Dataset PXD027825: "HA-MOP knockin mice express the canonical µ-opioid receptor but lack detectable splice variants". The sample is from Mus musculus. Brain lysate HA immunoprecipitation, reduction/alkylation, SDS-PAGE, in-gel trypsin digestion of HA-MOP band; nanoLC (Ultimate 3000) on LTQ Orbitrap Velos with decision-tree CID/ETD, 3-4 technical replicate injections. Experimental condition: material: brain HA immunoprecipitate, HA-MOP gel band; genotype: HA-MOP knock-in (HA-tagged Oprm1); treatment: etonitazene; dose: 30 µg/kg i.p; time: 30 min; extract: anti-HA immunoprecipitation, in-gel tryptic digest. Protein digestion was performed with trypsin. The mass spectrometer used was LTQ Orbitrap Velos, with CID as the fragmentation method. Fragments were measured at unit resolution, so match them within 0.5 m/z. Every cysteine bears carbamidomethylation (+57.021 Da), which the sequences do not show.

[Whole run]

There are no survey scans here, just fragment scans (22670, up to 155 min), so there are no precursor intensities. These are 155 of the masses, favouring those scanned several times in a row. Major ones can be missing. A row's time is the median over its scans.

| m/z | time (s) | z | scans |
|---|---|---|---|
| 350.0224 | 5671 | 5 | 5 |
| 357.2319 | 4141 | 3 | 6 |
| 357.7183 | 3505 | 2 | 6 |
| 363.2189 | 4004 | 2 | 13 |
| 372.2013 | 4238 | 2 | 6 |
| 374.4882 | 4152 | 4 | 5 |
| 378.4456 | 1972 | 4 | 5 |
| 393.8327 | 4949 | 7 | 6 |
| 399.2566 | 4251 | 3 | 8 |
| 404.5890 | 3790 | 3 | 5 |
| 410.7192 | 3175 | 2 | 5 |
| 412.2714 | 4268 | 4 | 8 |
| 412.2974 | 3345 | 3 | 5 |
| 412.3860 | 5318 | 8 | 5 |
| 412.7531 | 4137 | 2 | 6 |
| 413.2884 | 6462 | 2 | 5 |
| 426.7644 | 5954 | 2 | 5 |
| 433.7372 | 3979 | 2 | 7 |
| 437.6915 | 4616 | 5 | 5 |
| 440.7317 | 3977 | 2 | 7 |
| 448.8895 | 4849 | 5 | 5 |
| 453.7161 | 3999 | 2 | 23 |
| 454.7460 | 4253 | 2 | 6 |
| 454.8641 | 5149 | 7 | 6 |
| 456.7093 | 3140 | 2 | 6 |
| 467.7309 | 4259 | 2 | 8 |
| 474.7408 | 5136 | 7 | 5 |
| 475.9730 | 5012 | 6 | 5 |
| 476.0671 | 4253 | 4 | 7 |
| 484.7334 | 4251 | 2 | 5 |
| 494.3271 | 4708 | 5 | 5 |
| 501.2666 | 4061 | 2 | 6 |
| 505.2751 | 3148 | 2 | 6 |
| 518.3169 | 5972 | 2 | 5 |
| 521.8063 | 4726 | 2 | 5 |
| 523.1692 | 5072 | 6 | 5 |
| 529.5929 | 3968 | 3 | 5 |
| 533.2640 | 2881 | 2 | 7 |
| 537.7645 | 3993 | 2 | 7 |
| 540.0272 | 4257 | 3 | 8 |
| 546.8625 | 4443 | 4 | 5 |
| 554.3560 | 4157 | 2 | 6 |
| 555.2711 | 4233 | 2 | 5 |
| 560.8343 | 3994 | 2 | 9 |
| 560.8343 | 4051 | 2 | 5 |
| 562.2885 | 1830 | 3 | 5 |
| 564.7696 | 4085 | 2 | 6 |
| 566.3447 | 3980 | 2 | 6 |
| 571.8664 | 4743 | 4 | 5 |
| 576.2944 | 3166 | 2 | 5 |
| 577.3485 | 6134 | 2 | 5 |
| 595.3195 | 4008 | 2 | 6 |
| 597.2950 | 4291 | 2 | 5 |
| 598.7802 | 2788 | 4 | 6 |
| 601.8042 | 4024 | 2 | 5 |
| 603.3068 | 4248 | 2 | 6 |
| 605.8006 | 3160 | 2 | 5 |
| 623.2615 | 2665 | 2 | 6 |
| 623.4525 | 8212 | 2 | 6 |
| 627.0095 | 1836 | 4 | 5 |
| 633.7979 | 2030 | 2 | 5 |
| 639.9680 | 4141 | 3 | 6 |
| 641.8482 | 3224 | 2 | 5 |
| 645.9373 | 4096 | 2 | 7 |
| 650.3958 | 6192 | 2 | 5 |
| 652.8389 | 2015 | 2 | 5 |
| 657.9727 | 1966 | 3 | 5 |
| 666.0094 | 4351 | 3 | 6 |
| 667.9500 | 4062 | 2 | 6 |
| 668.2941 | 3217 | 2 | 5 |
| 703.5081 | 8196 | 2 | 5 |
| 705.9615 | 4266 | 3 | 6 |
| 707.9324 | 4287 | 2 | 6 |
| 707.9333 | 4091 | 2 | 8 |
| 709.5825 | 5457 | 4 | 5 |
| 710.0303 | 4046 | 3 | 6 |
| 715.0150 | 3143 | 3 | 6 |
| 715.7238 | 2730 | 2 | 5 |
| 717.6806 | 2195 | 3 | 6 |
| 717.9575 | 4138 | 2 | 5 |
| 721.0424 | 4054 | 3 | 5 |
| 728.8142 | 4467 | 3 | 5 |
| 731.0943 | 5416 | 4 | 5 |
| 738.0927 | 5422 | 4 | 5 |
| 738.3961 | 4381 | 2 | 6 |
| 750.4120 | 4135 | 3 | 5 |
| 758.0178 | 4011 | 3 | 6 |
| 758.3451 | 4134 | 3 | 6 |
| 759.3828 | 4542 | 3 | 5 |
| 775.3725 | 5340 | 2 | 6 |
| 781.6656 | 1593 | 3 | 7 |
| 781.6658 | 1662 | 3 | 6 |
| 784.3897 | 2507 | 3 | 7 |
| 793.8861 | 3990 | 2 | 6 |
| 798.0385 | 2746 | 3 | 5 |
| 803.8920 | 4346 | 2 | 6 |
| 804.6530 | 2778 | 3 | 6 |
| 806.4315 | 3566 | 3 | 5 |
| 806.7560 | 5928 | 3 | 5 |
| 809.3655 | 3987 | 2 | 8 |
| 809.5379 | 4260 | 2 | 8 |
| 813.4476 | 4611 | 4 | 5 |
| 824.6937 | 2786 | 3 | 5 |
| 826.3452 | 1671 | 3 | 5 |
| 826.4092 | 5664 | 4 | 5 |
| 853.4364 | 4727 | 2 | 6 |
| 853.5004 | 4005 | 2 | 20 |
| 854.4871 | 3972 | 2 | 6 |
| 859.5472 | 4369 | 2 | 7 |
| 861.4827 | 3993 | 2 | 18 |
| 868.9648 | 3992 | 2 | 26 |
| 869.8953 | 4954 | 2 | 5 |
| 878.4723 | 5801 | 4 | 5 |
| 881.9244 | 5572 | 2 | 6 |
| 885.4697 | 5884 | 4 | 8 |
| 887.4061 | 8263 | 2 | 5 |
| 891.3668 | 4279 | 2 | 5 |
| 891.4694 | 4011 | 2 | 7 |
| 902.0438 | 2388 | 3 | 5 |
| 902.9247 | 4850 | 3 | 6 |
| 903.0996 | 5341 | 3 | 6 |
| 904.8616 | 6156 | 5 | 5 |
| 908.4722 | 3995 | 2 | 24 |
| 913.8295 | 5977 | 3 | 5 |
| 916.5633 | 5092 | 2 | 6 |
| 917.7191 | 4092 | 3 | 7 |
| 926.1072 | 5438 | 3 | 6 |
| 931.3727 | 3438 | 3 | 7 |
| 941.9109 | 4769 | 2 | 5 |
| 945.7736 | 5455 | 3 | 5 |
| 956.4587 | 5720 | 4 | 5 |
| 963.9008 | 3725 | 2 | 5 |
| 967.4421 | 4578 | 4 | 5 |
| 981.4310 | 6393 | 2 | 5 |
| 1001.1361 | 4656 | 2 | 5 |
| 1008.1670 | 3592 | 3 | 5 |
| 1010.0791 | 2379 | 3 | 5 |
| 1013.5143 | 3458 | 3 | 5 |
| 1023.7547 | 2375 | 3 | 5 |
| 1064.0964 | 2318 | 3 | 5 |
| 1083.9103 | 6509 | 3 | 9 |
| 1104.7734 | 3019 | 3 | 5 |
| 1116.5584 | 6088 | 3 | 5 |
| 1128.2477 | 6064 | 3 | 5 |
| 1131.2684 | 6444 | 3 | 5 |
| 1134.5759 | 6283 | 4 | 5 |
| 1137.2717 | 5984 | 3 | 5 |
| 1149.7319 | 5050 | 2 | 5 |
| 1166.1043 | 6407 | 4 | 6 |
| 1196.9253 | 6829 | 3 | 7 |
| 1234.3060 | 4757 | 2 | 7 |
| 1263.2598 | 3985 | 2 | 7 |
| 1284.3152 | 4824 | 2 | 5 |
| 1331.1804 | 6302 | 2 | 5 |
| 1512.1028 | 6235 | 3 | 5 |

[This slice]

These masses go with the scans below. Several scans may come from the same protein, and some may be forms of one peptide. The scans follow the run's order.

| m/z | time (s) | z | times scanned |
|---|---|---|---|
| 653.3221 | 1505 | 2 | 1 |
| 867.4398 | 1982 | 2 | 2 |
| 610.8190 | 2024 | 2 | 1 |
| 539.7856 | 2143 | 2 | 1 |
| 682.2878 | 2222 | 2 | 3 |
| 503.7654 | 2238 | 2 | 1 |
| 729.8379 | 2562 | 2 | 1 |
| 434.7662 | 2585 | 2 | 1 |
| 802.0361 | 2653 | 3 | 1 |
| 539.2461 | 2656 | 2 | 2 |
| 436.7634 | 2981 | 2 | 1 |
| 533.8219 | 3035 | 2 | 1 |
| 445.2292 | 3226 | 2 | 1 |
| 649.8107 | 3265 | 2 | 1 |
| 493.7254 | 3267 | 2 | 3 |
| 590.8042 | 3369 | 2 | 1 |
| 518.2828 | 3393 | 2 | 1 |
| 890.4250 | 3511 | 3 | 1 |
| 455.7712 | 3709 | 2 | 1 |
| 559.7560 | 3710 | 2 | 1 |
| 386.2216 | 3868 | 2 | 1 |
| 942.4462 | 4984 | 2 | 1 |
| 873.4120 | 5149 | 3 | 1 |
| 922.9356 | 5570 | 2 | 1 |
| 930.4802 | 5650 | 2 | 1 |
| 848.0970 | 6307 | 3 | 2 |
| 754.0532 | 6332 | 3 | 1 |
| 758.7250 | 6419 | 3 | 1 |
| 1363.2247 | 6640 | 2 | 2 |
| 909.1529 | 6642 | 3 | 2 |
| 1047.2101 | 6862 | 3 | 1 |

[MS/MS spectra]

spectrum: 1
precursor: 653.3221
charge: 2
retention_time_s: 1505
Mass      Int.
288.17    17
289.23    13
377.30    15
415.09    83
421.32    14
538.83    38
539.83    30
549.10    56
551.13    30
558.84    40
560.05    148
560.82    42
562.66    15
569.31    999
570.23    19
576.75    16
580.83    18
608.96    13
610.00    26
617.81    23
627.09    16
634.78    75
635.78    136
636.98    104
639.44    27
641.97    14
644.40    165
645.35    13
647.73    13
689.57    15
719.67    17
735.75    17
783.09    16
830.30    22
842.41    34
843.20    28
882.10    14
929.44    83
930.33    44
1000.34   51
Candidate: APHASPSHTLCK (very strong)
From: SH2 domain-containing protein 3C (Sh2d3c, Q9QZS8)
Ion assignments:
- y(10)^2, 569.31
- y(11)^2, 617.81
- precursor-H2O^2, 644.40
- y(7), 842.41
- y(8), 929.44
- y(8) isotope, 930.33
- y(9), 1000.34

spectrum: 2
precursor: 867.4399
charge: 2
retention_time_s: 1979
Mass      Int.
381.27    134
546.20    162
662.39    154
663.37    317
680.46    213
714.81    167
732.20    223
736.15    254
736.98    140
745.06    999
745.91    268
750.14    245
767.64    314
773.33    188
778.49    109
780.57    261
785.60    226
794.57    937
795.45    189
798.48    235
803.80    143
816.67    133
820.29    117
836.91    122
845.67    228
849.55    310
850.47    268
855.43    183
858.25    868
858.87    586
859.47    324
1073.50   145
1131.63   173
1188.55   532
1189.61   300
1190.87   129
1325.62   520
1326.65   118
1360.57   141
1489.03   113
Candidate: TVAHHGGLYHTNAEVK (very strong)
From: SH2 domain-containing protein 3C (Sh2d3c, Q9QZS8)
Ion assignments:
- a(4), 381.27
- b(5), 546.20
- y(12)^2, 663.37
- b(13)^2, 680.46
- b(14)^2, 745.06
- y(14)^2, 767.64
- b(8), 773.33
- b(15)^2, 794.57
- y(7), 798.48
- precursor-H2O^2, 858.25
- b(10), 1073.50
- y(10), 1131.63
- y(11), 1188.55
- y(11) isotope, 1189.61
- y(12), 1325.62
- y(12) isotope, 1326.65

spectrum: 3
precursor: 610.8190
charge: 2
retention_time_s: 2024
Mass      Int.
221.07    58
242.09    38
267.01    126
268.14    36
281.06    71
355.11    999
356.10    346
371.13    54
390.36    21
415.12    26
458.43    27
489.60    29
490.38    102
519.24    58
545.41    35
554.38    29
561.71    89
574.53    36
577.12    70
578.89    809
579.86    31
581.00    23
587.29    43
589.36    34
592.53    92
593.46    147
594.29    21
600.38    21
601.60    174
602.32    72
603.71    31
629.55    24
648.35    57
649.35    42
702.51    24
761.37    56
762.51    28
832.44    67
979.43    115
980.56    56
Candidate: LQM[+15.9949]AIEESKR (very strong)
From: Epsin-1 (Epn1, Q80VP1)
Ion assignments:
- b(2), 242.09
- b(3)-H2O, 371.13
- y(8)^2, 490.38
- y(4), 519.24
- y(9)^2, 554.38
- precursor-H2O^2, 601.60
- y(5), 648.35
- y(6), 761.37
- y(6) isotope, 762.51
- y(7), 832.44
- y(8), 979.43
- y(8) isotope, 980.56

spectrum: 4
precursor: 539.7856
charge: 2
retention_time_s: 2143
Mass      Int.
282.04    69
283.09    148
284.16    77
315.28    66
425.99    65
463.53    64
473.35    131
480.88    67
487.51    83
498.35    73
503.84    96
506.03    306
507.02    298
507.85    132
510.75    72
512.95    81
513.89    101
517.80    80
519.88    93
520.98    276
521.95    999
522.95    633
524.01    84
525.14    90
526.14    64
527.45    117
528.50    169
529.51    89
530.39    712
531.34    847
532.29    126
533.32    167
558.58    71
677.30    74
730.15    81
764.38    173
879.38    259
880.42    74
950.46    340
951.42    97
Candidate: KAN[+0.9840]SFQQVR (very strong)
From: High affinity immunoglobulin gamma Fc receptor I (Fcgr1, P26151)
Ion assignments:
- b(3), 315.28
- y(4), 530.39
- y(6), 764.38
- y(7), 879.38
- y(7) isotope, 880.42
- y(8), 950.46
- y(8) isotope, 951.42

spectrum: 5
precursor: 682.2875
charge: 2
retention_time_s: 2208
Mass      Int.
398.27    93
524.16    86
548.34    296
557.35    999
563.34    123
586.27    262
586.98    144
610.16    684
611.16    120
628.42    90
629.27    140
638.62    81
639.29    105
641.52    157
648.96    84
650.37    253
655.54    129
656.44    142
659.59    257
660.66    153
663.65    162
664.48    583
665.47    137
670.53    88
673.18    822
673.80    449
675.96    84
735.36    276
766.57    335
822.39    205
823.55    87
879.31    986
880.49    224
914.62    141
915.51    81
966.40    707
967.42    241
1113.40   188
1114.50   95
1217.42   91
Candidate: SYM[+15.9949]SGSGDSSLEK (very strong)
From: a variant or close relative of Zinc finger protein Eos (Ikzf4, Q8C208)
Ion assignments:
- b(3), 398.27
- b(5)-H2O, 524.16
- y(11)^2, 557.35
- y(5), 563.34
- b(6), 629.27
- precursor-H2O^2, 673.18
- y(7), 735.36
- y(8), 822.39
- y(8) isotope, 823.55
- y(9), 879.31
- y(9) isotope, 880.49
- y(10), 966.40
- y(10) isotope, 967.42
- y(11), 1113.40
- y(11) isotope, 1114.50
- b(12), 1217.42

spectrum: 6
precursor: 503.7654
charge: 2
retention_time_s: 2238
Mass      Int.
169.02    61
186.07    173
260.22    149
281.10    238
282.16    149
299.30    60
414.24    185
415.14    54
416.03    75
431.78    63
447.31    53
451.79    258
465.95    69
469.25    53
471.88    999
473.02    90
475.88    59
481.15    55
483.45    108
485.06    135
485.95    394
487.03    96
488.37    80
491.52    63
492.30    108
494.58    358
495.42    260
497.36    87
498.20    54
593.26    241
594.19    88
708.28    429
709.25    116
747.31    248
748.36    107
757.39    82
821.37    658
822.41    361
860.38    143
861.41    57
Candidate: GKLDGM[+15.9949]ELK (very strong)
From: Leucine zipper putative tumor suppressor 1 (Lzts1, P60853)
Ion assignments:
- b(2)-NH3, 169.02
- b(2), 186.07
- y(2), 260.22
- b(3)-H2O, 281.10
- b(3), 299.30
- b(4), 414.24
- b(4) isotope, 415.14
- precursor-H2O^2, 494.58
- y(5), 593.26
- y(5) isotope, 594.19
- y(6), 708.28
- y(6) isotope, 709.25
- b(7), 747.31
- b(7) isotope, 748.36
- y(7), 821.37
- y(7) isotope, 822.41
- b(8), 860.38
- b(8) isotope, 861.41

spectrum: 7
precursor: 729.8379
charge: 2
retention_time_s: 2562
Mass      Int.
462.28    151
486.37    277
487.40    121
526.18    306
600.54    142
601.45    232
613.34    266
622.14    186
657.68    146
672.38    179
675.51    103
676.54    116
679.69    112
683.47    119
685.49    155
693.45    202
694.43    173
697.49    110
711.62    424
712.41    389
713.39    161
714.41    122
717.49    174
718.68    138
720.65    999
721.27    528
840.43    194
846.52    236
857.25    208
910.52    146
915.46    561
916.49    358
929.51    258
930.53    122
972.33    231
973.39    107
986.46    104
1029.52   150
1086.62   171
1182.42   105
Candidate: no peptide assigned

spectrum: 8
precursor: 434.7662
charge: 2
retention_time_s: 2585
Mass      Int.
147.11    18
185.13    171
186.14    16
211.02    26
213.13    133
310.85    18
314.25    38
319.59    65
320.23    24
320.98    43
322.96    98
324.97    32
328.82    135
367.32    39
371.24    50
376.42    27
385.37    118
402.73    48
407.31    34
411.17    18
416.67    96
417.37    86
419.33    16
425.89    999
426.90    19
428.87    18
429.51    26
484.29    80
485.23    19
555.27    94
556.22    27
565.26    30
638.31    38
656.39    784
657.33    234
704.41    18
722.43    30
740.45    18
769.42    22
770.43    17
Candidate: VLTALSHK (very strong)
From: SH2 domain-containing protein 3C (Sh2d3c, Q9QZS8)
Ion assignments:
- y(1), 147.11
- a(2), 185.13
- b(2), 213.13
- b(3), 314.25
- y(6)^2, 328.82
- b(4)-H2O, 367.32
- y(3), 371.24
- y(7)^2 or b(4), 385.37
- precursor-H2O^2, 425.89
- y(4), 484.29
- y(4) isotope, 485.23
- y(5), 555.27
- y(5) isotope, 556.22
- y(6)-H2O, 638.31
- y(6), 656.39
- y(6) isotope, 657.33
- b(7)-H2O, 704.41
- b(7), 722.43
- y(7), 769.42

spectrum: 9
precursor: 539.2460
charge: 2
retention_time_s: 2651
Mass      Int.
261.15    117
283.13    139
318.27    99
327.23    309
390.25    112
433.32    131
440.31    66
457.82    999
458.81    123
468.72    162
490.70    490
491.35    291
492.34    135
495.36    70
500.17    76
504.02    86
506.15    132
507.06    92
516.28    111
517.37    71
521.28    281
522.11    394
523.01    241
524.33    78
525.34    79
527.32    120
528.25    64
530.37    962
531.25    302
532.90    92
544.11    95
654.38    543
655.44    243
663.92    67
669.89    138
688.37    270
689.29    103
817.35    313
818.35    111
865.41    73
Candidate: YPEGSPEE[+14.0157]R (moderate) or YPEGSPE[+14.0157]ER (very weak)
From: Protein-glutamine gamma-glutamyltransferase 2 (Tgm2, P21981)
Ion assignments (best match):
- b(2), 261.15
- y(2), 318.27
- b(3), 390.25
- y(8)^2, 457.82
- b(5)-H2O, 516.28
- y(4)-NH3, 527.32
- precursor-H2O^2, 530.37
- y(4), 544.11
- y(6), 688.37
- y(6) isotope, 689.29
- y(7), 817.35
- y(7) isotope, 818.35

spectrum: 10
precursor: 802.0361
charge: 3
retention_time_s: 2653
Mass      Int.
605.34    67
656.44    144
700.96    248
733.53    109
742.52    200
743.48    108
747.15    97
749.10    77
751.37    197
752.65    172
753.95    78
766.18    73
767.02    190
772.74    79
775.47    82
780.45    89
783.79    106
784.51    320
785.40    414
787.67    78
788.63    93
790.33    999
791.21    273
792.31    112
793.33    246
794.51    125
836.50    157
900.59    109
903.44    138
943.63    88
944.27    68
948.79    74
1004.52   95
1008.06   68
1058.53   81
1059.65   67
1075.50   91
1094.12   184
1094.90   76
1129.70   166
Candidate: M[+15.9949]HSHPSASNNSYATLGQSQTAAK (very strong)
From: Protein shisa-6 (Shisa6, Q3UH99)
Ion assignments:
- y(6), 605.34
- b(12)-H2O^2, 656.44
- b(13)^2, 700.96
- b(14)^2, 751.37
- y(8), 790.33
- y(8) isotope, 791.21
- b(16)^2, 836.50
- b(17)^2, 900.59
- y(9), 903.44
- y(10), 1004.52
- b(20)^2 or y(11)-NH3, 1058.53
- y(11), 1075.50
- b(21)^2, 1094.12
- b(22)^2, 1129.70

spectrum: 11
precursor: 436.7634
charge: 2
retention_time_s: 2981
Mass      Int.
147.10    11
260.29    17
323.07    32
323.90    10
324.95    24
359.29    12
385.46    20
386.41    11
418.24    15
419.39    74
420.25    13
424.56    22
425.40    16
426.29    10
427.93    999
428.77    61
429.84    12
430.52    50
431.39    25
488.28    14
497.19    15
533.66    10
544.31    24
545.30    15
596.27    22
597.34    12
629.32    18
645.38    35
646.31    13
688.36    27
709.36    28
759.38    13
Candidate: QVTNAVLK (strong)
From: Cullin-1 (Cul1, Q9WTX6)
Ion assignments:
- precursor-H2O^2, 427.93
- y(4), 430.52
- y(5), 544.31
- b(6)-NH3, 596.27
- y(6), 645.38
- y(6) isotope, 646.31
- b(7)-NH3, 709.36

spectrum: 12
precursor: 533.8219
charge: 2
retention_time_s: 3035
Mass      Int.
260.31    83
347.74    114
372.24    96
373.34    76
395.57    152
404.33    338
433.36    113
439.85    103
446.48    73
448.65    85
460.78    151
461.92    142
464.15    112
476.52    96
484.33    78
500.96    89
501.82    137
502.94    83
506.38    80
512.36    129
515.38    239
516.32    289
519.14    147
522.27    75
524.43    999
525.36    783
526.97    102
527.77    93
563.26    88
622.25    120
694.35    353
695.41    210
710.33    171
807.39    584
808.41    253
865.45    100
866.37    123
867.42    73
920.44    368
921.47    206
Candidate: RQSPPQLIK (very strong)
From: Semaphorin-4A (Sema4a, Q62178)
Ion assignments:
- y(2), 260.31
- b(3), 372.24
- b(7)^2, 404.33
- b(8)^2, 460.78
- y(4)-NH3, 484.33
- precursor-H2O^2, 524.43
- b(6), 694.35
- y(6), 695.41
- b(7), 807.39
- b(7) isotope, 808.41
- b(8), 920.44
- b(8) isotope, 921.47

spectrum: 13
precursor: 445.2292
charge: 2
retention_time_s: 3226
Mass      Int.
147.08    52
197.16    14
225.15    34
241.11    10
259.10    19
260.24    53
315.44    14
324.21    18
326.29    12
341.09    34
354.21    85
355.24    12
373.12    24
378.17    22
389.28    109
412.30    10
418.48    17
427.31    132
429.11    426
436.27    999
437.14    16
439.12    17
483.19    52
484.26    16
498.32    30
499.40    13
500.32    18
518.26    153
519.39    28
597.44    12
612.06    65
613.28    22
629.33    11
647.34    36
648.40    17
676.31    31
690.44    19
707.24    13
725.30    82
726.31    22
Candidate: ELEEELK (strong)
From: SH2 domain-containing protein 3C (Sh2d3c, Q9QZS8) (or a close relative)
Ion assignments:
- y(1), 147.08
- b(2)-H2O, 225.15
- y(2), 260.24
- b(3)-H2O, 354.21
- b(3)-H2O isotope, 355.24
- y(3), 389.28
- precursor-H2O^2, 436.27
- b(4)-H2O, 483.19
- b(4)-H2O isotope, 484.26
- y(4), 518.26
- y(4) isotope, 519.39
- y(5), 647.34
- y(5) isotope, 648.40
- b(6)-H2O, 725.30
- b(6)-H2O isotope, 726.31

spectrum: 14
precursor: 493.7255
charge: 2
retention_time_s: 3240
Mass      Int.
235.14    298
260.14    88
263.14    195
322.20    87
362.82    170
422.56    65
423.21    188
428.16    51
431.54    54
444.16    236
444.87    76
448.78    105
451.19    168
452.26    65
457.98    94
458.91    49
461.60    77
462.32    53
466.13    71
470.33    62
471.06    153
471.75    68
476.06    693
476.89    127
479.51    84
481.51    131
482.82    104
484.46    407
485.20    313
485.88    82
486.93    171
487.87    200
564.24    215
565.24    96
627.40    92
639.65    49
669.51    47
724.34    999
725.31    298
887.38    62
Candidate: VYCLEM[+15.9949]R (very strong)
From: Mitofusin-2 (Mfn2, Q80U63)
Ion assignments:
- a(2), 235.14
- b(2), 263.14
- y(2), 322.20
- y(5)^2, 362.82
- b(3), 423.21
- y(6)^2, 444.16
- y(3), 451.19
- y(3) isotope, 452.26
- precursor-H2O^2, 484.46
- y(4), 564.24
- y(4) isotope, 565.24
- y(5), 724.34
- y(5) isotope, 725.31
- y(6), 887.38

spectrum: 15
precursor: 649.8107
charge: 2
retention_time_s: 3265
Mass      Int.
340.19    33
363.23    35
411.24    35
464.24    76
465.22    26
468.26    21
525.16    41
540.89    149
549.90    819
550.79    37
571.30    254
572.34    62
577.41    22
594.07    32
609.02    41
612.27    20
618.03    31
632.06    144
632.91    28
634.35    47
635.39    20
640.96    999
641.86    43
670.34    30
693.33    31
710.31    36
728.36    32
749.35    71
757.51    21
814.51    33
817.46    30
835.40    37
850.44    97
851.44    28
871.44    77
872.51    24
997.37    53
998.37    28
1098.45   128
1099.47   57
Candidate: SITM[+15.9949]TDGLTTDK (very strong)
From: SH2 domain-containing protein 3C (Sh2d3c, Q9QZS8)
Ion assignments:
- y(3), 363.23
- y(4), 464.24
- y(4) isotope, 465.22
- y(10)-H2O^2, 540.89
- y(10)^2, 549.90
- y(5), 577.41
- y(6), 634.35
- y(6) isotope, 635.39
- precursor-H2O^2, 640.96
- y(7), 749.35
- b(8)-H2O, 817.46
- b(8), 835.40
- y(8), 850.44
- y(8) isotope, 851.44
- y(9), 997.37
- y(9) isotope, 998.37
- y(10), 1098.45
- y(10) isotope, 1099.47

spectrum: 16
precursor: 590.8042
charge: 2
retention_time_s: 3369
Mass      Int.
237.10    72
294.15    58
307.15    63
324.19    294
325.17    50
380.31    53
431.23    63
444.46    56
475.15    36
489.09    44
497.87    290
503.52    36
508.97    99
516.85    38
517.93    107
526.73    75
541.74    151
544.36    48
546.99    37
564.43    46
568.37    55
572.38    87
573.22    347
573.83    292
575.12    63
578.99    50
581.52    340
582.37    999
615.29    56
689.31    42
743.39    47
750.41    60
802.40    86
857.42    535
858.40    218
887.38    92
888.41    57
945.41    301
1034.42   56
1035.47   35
Candidate: WHNQALHFK (very strong)
From: SH2 domain-containing protein 3C (Sh2d3c, Q9QZS8)
Ion assignments:
- y(2), 294.15
- b(2), 324.19
- y(3), 431.23
- y(8)^2, 497.87
- b(8)^2, 517.93
- y(4), 544.36
- precursor-H2O^2, 581.52
- y(5), 615.29
- y(6), 743.39
- b(6), 750.41
- y(7), 857.42
- y(7) isotope, 858.40
- b(7), 887.38
- b(7) isotope, 888.41
- b(8), 1034.42
- b(8) isotope, 1035.47

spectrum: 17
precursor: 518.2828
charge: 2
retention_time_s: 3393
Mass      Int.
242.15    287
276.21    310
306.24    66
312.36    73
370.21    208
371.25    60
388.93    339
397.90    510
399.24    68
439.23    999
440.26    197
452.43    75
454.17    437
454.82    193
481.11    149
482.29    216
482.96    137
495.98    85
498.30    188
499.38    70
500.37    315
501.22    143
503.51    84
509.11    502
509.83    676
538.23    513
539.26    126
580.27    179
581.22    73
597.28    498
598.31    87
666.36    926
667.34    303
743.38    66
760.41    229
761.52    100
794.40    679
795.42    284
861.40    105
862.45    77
Candidate: AGIQQVYTR (very strong)
From: Cullin-1 (Cul1, Q9WTX6)
Ion assignments:
- b(3), 242.15
- y(2), 276.21
- b(4), 370.21
- b(4) isotope, 371.25
- y(6)^2, 397.90
- y(3), 439.23
- y(3) isotope, 440.26
- y(7)^2, 454.17
- y(8)^2, 482.96
- b(5), 498.30
- b(5) isotope, 499.38
- precursor-H2O^2, 509.11
- y(4), 538.23
- y(4) isotope, 539.26
- b(6)-NH3, 580.27
- b(6)-NH3 isotope, 581.22
- b(6), 597.28
- b(6) isotope, 598.31
- y(5), 666.36
- y(5) isotope, 667.34
- b(7)-NH3, 743.38
- b(7), 760.41
- b(7) isotope, 761.52
- y(6), 794.40
- y(6) isotope, 795.42
- b(8), 861.40

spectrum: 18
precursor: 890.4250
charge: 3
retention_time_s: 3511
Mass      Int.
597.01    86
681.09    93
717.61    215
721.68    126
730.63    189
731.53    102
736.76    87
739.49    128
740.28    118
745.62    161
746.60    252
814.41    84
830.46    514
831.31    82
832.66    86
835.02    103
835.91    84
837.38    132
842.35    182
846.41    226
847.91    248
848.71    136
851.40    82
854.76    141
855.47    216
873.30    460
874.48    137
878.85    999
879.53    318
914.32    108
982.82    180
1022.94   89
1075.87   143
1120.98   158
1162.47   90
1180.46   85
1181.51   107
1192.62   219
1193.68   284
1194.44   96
Candidate: ECTEGEHAEHPTVPLKDVVEQHK (strong)
From: Tripartite motif-containing protein 2 (Trim2, Q9ESN6)
Ion assignments:
- y(10)^2, 597.01
- y(6) or b(13)^2, 739.49
- y(13)^2, 745.62
- y(14)^2, 814.41
- y(15)^2, 878.85
- b(8) or y(16)^2, 914.32
- y(17)^2 or y(8), 982.82
- y(19)^2, 1075.87
- b(10)-H2O, 1162.47
- b(10), 1180.46
- y(10), 1192.62
- b(21)^2, 1193.68

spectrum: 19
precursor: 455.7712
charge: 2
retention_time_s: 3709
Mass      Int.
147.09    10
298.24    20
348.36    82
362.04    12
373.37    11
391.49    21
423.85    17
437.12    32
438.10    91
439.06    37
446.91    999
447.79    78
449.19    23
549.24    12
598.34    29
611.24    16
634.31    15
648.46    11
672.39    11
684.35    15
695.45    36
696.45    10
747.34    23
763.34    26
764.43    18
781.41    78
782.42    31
Candidate: QSPPQLIK (very strong)
From: Semaphorin-4A (Sema4a, Q62178)
Ion assignments:
- y(6)^2, 348.36
- precursor-H2O^2, 446.91
- y(5), 598.34
- y(6), 695.45
- y(6) isotope, 696.45
- b(7)-NH3, 747.34

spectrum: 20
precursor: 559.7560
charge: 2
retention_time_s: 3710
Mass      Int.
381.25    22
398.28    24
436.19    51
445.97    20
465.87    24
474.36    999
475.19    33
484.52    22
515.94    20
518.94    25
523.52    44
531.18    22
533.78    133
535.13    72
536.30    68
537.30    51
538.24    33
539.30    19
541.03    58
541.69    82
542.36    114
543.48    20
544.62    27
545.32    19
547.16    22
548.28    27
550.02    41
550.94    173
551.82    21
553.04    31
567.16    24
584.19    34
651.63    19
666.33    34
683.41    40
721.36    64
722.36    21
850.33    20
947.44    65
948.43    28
Candidate: GNPEWVCTR (very strong)
From: Semaphorin-4A (Sema4a, Q62178)
Ion assignments:
- b(4), 398.28
- y(3), 436.19
- y(7)^2, 474.36
- precursor-H2O^2, 550.94
- b(5)-NH3, 567.16
- b(5), 584.19
- b(6)-NH3, 666.33
- b(6), 683.41
- y(5), 721.36
- y(5) isotope, 722.36
- y(7), 947.44
- y(7) isotope, 948.43

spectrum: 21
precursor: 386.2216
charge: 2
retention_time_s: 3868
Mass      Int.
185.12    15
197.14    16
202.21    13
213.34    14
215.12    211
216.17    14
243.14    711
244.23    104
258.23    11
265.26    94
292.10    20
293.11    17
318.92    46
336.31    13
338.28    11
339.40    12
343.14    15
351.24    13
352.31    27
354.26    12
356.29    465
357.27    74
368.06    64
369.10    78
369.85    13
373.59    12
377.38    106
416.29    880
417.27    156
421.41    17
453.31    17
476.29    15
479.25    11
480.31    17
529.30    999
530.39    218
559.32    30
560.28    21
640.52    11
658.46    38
Candidate: LELPGSR (strong)
From: Zinc finger protein Eos (Ikzf4, Q8C208)
Ion assignments:
- a(2), 215.12
- b(2), 243.14
- y(5)^2, 265.26
- b(3), 356.29
- b(3) isotope, 357.27
- precursor-H2O^2, 377.38
- y(4), 416.29
- y(4) isotope, 417.27
- y(5), 529.30
- y(5) isotope, 530.39
- y(6), 658.46

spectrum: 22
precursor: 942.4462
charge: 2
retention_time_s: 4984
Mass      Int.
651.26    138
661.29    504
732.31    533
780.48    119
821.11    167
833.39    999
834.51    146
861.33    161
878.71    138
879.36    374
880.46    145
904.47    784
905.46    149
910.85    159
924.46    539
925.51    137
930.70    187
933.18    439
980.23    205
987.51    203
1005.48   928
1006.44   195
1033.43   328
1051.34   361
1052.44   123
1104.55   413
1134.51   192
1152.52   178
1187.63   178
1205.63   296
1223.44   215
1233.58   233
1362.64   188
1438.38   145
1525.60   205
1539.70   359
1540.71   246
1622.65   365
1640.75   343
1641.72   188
Candidate: SDGVYEEVTATASQTTPK (very strong)
From: High affinity immunoglobulin gamma Fc receptor I (Fcgr1, P26151)
Ion assignments:
- b(6), 651.26
- y(6), 661.29
- y(7), 732.31
- y(8), 833.39
- y(8) isotope, 834.51
- b(8)-H2O, 861.33
- b(8), 879.36
- b(8) isotope, 880.46
- y(9), 904.47
- y(9) isotope, 905.46
- precursor-H2O^2, 933.18
- b(9), 980.23
- y(10)-H2O, 987.51
- y(10), 1005.48
- y(10) isotope, 1006.44
- b(10)-H2O, 1033.43
- b(10), 1051.34
- b(10) isotope, 1052.44
- y(11), 1104.55
- b(11)-H2O, 1134.51
- b(11), 1152.52
- b(12), 1223.44
- y(12), 1233.58
- y(13), 1362.64
- y(14), 1525.60
- b(15), 1539.70
- b(15) isotope, 1540.71
- b(16)-H2O, 1622.65
- b(16), 1640.75
- b(16) isotope, 1641.72

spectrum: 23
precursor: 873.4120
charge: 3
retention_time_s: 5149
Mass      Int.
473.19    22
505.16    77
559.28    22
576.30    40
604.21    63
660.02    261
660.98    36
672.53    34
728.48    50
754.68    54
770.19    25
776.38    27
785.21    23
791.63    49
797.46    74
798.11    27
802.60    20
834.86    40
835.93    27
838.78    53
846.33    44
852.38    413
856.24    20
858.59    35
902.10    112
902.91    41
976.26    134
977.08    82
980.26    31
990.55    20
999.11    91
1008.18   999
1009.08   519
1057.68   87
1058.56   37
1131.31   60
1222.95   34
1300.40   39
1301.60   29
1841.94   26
Candidate: DLEM[+15.9949]VPDSM[+15.9949]LHPSTERPTFIDR (strong)
From: Zinc finger protein Eos (Ikzf4, Q8C208)
Ion assignments:
- b(4), 505.16
- b(5), 604.21
- y(11)^2, 660.02
- y(17)^3, 672.53
- y(12)^2, 728.48
- y(20)^3, 797.46
- b(7)-H2O, 798.11
- y(14)^2, 858.59
- y(15)^2, 902.10
- b(17)-NH3^2, 976.26
- y(17)-H2O^2, 999.11
- y(17)^2, 1008.18
- y(18)^2, 1057.68
- y(19)^2, 1131.31
- b(11), 1300.40

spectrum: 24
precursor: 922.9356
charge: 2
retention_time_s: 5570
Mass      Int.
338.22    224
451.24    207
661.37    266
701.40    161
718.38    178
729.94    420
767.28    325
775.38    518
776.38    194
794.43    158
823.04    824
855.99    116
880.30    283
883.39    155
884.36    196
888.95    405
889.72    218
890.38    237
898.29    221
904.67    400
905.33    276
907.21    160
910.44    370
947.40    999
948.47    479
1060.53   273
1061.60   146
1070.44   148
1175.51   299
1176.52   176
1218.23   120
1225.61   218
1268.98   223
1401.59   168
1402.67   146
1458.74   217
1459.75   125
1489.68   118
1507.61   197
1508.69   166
Candidate: EAGEGPEDLGDGGPLLYR (very strong)
From: Zinc finger protein Eos (Ikzf4, Q8C208)
Ion assignments:
- y(2), 338.22
- y(3), 451.24
- y(5), 661.37
- y(13)^2 or y(6)-NH3, 701.40
- y(6), 718.38
- y(14)^2, 729.94
- b(8)-H2O, 767.28
- y(7), 775.38
- y(7) isotope, 776.38
- y(15)^2, 794.43
- y(16)^2, 823.04
- b(9)-H2O, 880.30
- y(8), 890.38
- b(9), 898.29
- y(9), 947.40
- y(9) isotope, 948.47
- y(10), 1060.53
- y(10) isotope, 1061.60
- b(11), 1070.44
- y(11), 1175.51
- y(11) isotope, 1176.52
- y(13), 1401.59
- y(13) isotope, 1402.67
- y(14), 1458.74
- y(14) isotope, 1459.75
- b(16)-H2O, 1489.68
- b(16), 1507.61
- b(16) isotope, 1508.69

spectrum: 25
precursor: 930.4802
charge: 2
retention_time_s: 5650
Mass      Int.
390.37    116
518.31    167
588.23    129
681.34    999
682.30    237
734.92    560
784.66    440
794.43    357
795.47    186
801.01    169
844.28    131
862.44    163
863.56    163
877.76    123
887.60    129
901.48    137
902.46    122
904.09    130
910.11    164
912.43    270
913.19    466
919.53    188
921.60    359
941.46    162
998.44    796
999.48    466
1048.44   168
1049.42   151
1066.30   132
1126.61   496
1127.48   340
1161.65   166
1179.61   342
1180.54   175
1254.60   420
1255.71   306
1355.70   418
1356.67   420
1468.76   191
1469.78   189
Candidate: EYVLTQQGFIYQGSVK (very strong)
From: Protein-glutamine gamma-glutamyltransferase 2 (Tgm2, P21981)
Ion assignments:
- y(4), 390.37
- y(5), 518.31
- b(5)-H2O, 588.23
- y(6), 681.34
- y(6) isotope, 682.30
- y(13)^2, 734.92
- y(14)^2, 784.66
- y(7), 794.43
- y(7) isotope, 795.47
- b(7)-H2O, 844.28
- b(7), 862.44
- b(8)-H2O, 901.48
- b(8), 919.53
- precursor-H2O^2, 921.60
- y(8), 941.46
- y(9), 998.44
- y(9) isotope, 999.48
- b(9)-H2O, 1048.44
- y(10), 1126.61
- y(10) isotope, 1127.48
- b(10)-H2O, 1161.65
- b(10), 1179.61
- b(10) isotope, 1180.54
- y(11), 1254.60
- y(11) isotope, 1255.71
- y(12), 1355.70
- y(12) isotope, 1356.67
- y(13), 1468.76
- y(13) isotope, 1469.78

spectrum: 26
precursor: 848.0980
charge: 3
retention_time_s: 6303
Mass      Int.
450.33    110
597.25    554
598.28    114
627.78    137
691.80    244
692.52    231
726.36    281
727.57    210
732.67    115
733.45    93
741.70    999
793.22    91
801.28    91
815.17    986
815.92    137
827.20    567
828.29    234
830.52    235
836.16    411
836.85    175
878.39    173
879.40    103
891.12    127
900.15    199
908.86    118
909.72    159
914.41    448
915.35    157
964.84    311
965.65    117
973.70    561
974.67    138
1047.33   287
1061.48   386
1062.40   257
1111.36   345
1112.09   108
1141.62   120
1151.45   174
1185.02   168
Candidate: LQGFQARPELLEVFSTEFQM[+15.9949]R (very strong)
From: SH2 domain-containing protein 3C (Sh2d3c, Q9QZS8)
Ion assignments:
- y(4), 597.25
- y(4) isotope, 598.28
- b(12)^2, 691.80
- y(5), 726.36
- b(13)^2, 741.70
- b(14)^2, 815.17
- y(6), 827.20
- y(6) isotope, 828.29
- b(16)-H2O^2, 900.15
- b(16)^2, 908.86
- y(7), 914.41
- y(7) isotope, 915.35
- b(17)^2, 973.70
- b(18)^2, 1047.33
- y(8), 1061.48
- y(8) isotope, 1062.40
- b(19)^2, 1111.36
- y(19)^2, 1151.45
- b(20)^2, 1185.02

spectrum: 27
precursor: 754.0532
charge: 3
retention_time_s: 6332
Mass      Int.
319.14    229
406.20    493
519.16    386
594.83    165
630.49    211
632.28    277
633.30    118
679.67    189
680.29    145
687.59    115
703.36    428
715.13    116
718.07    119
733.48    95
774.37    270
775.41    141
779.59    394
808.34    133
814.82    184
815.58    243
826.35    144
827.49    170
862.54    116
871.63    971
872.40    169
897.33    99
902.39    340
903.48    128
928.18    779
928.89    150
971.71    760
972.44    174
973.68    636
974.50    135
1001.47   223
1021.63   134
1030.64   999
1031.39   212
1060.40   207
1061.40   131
Candidate: SINPDEAVAYGAAVQAAILSGDK (very strong)
From: Heat shock cognate 71 kDa protein (Hspa8, P63017)
Ion assignments:
- y(3), 319.14
- y(4), 406.20
- y(5), 519.16
- b(12)^2, 594.83
- b(13)^2, 630.49
- y(6), 632.28
- y(6) isotope, 633.30
- b(14)^2, 679.67
- y(7), 703.36
- y(15)^2, 718.07
- y(8), 774.37
- y(8) isotope, 775.41
- b(16)^2, 779.59
- b(8)-H2O, 808.34
- b(17)^2, 814.82
- b(8), 826.35
- b(18)-H2O^2, 862.54
- b(18)^2, 871.63
- b(9), 897.33
- y(9), 902.39
- y(9) isotope, 903.48
- b(19)^2, 928.18
- b(20)^2, 971.71
- y(20)^2, 973.68
- y(10), 1001.47
- y(21)-H2O^2, 1021.63
- y(21)^2, 1030.64
- b(10), 1060.40
- b(10) isotope, 1061.40

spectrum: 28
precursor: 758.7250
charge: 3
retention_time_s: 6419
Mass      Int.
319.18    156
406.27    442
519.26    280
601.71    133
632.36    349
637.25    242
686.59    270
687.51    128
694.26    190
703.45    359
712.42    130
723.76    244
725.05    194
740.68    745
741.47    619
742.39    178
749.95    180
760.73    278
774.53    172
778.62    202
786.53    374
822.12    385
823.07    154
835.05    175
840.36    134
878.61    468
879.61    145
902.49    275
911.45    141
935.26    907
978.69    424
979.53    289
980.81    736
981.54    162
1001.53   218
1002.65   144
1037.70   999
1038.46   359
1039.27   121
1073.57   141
Candidate: unknown

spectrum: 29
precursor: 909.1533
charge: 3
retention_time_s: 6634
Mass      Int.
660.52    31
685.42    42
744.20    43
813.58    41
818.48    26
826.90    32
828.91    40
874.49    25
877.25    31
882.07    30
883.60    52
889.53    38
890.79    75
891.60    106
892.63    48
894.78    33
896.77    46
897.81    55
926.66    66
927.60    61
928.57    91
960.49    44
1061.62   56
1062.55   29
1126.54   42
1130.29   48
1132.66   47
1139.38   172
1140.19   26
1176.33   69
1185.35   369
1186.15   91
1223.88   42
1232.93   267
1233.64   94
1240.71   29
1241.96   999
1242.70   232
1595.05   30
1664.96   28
Candidate: TFTVPVVEATSSFNLATFQSQLIPK (strong)
From: SH2 domain-containing protein 3C (Sh2d3c, Q9QZS8)
Ion assignments:
- y(6), 685.42
- y(7), 813.58
- b(17)-H2O^2, 874.49
- b(17)^2, 883.60
- y(16)^2, 891.60
- y(8), 960.49
- y(9), 1061.62
- y(9) isotope, 1062.55
- y(21)-H2O^2, 1130.29
- y(21)^2, 1139.38
- b(22)^2, 1185.35
- b(23)-H2O^2, 1232.93
- b(23)^2, 1241.96
- b(16), 1664.96

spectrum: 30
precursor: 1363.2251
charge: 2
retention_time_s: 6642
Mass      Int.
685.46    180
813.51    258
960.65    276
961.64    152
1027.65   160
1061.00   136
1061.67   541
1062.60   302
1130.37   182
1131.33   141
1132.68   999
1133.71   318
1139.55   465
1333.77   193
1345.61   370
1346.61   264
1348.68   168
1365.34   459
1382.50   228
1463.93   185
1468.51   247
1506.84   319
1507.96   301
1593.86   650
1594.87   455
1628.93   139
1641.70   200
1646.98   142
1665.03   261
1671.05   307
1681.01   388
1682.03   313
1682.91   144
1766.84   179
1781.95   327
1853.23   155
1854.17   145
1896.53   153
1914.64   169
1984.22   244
Same neutral mass as scan 29, in a different charge state and at about the same time. Recurring here: that scan's b(16), y(6), y(7), y(8), y(9) and y(21)^2.
Candidate: TFTVPVVEATSSFNLATFQSQLIPK (strong)
From: SH2 domain-containing protein 3C (Sh2d3c, Q9QZS8)
Ion assignments:
- y(6), 685.46
- y(7), 813.51
- y(8), 960.65
- y(8) isotope, 961.64
- b(10)-H2O, 1027.65
- y(9), 1061.67
- y(9) isotope, 1062.60
- y(21)-H2O^2, 1130.37
- y(10), 1132.68
- y(10) isotope, 1133.71
- y(21)^2, 1139.55
- b(13)-H2O, 1348.68
- y(13), 1506.84
- y(13) isotope, 1507.96
- y(14), 1593.86
- y(14) isotope, 1594.87
- b(16)-H2O, 1646.98
- b(16), 1665.03
- y(15), 1681.01
- y(15) isotope, 1682.03
- y(16), 1781.95

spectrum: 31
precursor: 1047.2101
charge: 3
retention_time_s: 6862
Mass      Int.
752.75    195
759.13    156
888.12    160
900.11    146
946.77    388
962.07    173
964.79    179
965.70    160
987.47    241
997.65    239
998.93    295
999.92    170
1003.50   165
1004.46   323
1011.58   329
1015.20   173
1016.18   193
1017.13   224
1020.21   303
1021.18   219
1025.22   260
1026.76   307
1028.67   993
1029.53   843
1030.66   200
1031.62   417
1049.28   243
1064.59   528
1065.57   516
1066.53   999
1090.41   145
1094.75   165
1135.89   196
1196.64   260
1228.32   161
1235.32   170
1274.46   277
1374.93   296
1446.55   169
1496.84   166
Candidate: unknown

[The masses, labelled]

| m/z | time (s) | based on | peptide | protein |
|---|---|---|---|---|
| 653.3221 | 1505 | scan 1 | APHASPSHTLCK | Sh2d3c |
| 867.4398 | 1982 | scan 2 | TVAHHGGLYHTNAEVK | Sh2d3c |
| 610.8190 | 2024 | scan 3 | LQM[+15.9949]AIEESKR | Epn1 |
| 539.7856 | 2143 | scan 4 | KAN[+0.9840]SFQQVR | Fcgr1 |
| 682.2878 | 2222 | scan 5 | SYM[+15.9949]SGSGDSSLEK | a variant or close relative of Ikzf4 |
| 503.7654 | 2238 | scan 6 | GKLDGM[+15.9949]ELK | Lzts1 |
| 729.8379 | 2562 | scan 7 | unknown | - |
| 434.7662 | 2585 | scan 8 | VLTALSHK | Sh2d3c |
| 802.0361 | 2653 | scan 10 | M[+15.9949]HSHPSASNNSYATLGQSQTAAK | Shisa6 |
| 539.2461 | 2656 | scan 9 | YPEGSPEE[+14.0157]R (site uncertain) | Tgm2 |
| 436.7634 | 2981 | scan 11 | QVTNAVLK | Cul1 |
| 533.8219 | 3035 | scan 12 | RQSPPQLIK | Sema4a |
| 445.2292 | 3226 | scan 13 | ELEEELK | Sh2d3c (or a close relative) |
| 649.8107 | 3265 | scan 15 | SITM[+15.9949]TDGLTTDK | Sh2d3c |
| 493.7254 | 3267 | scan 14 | VYCLEM[+15.9949]R | Mfn2 |
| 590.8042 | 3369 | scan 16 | WHNQALHFK | Sh2d3c |
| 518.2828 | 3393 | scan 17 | AGIQQVYTR | Cul1 |
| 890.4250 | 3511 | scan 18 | ECTEGEHAEHPTVPLKDVVEQHK | Trim2 |
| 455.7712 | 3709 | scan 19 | QSPPQLIK | Sema4a |
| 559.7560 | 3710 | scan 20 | GNPEWVCTR | Sema4a |
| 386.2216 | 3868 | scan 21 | LELPGSR | Ikzf4 |
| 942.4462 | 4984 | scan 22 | SDGVYEEVTATASQTTPK | Fcgr1 |
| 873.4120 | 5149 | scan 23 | DLEM[+15.9949]VPDSM[+15.9949]LHPSTERPTFIDR | Ikzf4 |
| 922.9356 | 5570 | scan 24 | EAGEGPEDLGDGGPLLYR | Ikzf4 |
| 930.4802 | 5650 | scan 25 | EYVLTQQGFIYQGSVK | Tgm2 |
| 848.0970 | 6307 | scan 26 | LQGFQARPELLEVFSTEFQM[+15.9949]R | Sh2d3c |
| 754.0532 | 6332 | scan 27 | SINPDEAVAYGAAVQAAILSGDK | Hspa8 |
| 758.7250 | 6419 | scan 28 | unknown | - |
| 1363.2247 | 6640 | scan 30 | TFTVPVVEATSSFNLATFQSQLIPK | Sh2d3c |
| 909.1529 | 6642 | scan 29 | TFTVPVVEATSSFNLATFQSQLIPK | Sh2d3c |
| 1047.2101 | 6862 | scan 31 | unknown | - |

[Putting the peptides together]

- Scans 1, 2, 8, 13, 15, 16, 26, 29 and 30: 8 peptides of SH2 domain-containing protein 3C (Sh2d3c, Q9QZS8). These scans cover residues 198-204, 253-261, 354-365, 461-472, 535-559, 779-815 and 837-844 of its 854 residues. 1 of the peptides could also come from a close relative.
- Scans 4 and 22: 2 peptides of High affinity immunoglobulin gamma Fc receptor I (Fcgr1, P26151). These scans cover residues 344-370 of its 404 residues.
- Scans 5, 21, 23 and 24: 4 peptides of Zinc finger protein Eos (Ikzf4, Q8C208) or of its close relatives.
- Scans 9 and 25: 2 peptides of Protein-glutamine gamma-glutamyltransferase 2 (Tgm2, P21981). These scans cover residues 158-173 and 445-453 of its 686 residues.
- Scans 11 and 17: 2 peptides of Cullin-1 (Cul1, Q9WTX6). These scans cover residues 26-34 and 178-185 of its 776 residues.
- Scans 12, 19 and 20: 3 peptides of Semaphorin-4A (Sema4a, Q62178). These scans cover residues 540-548 and 557-565 of its 760 residues.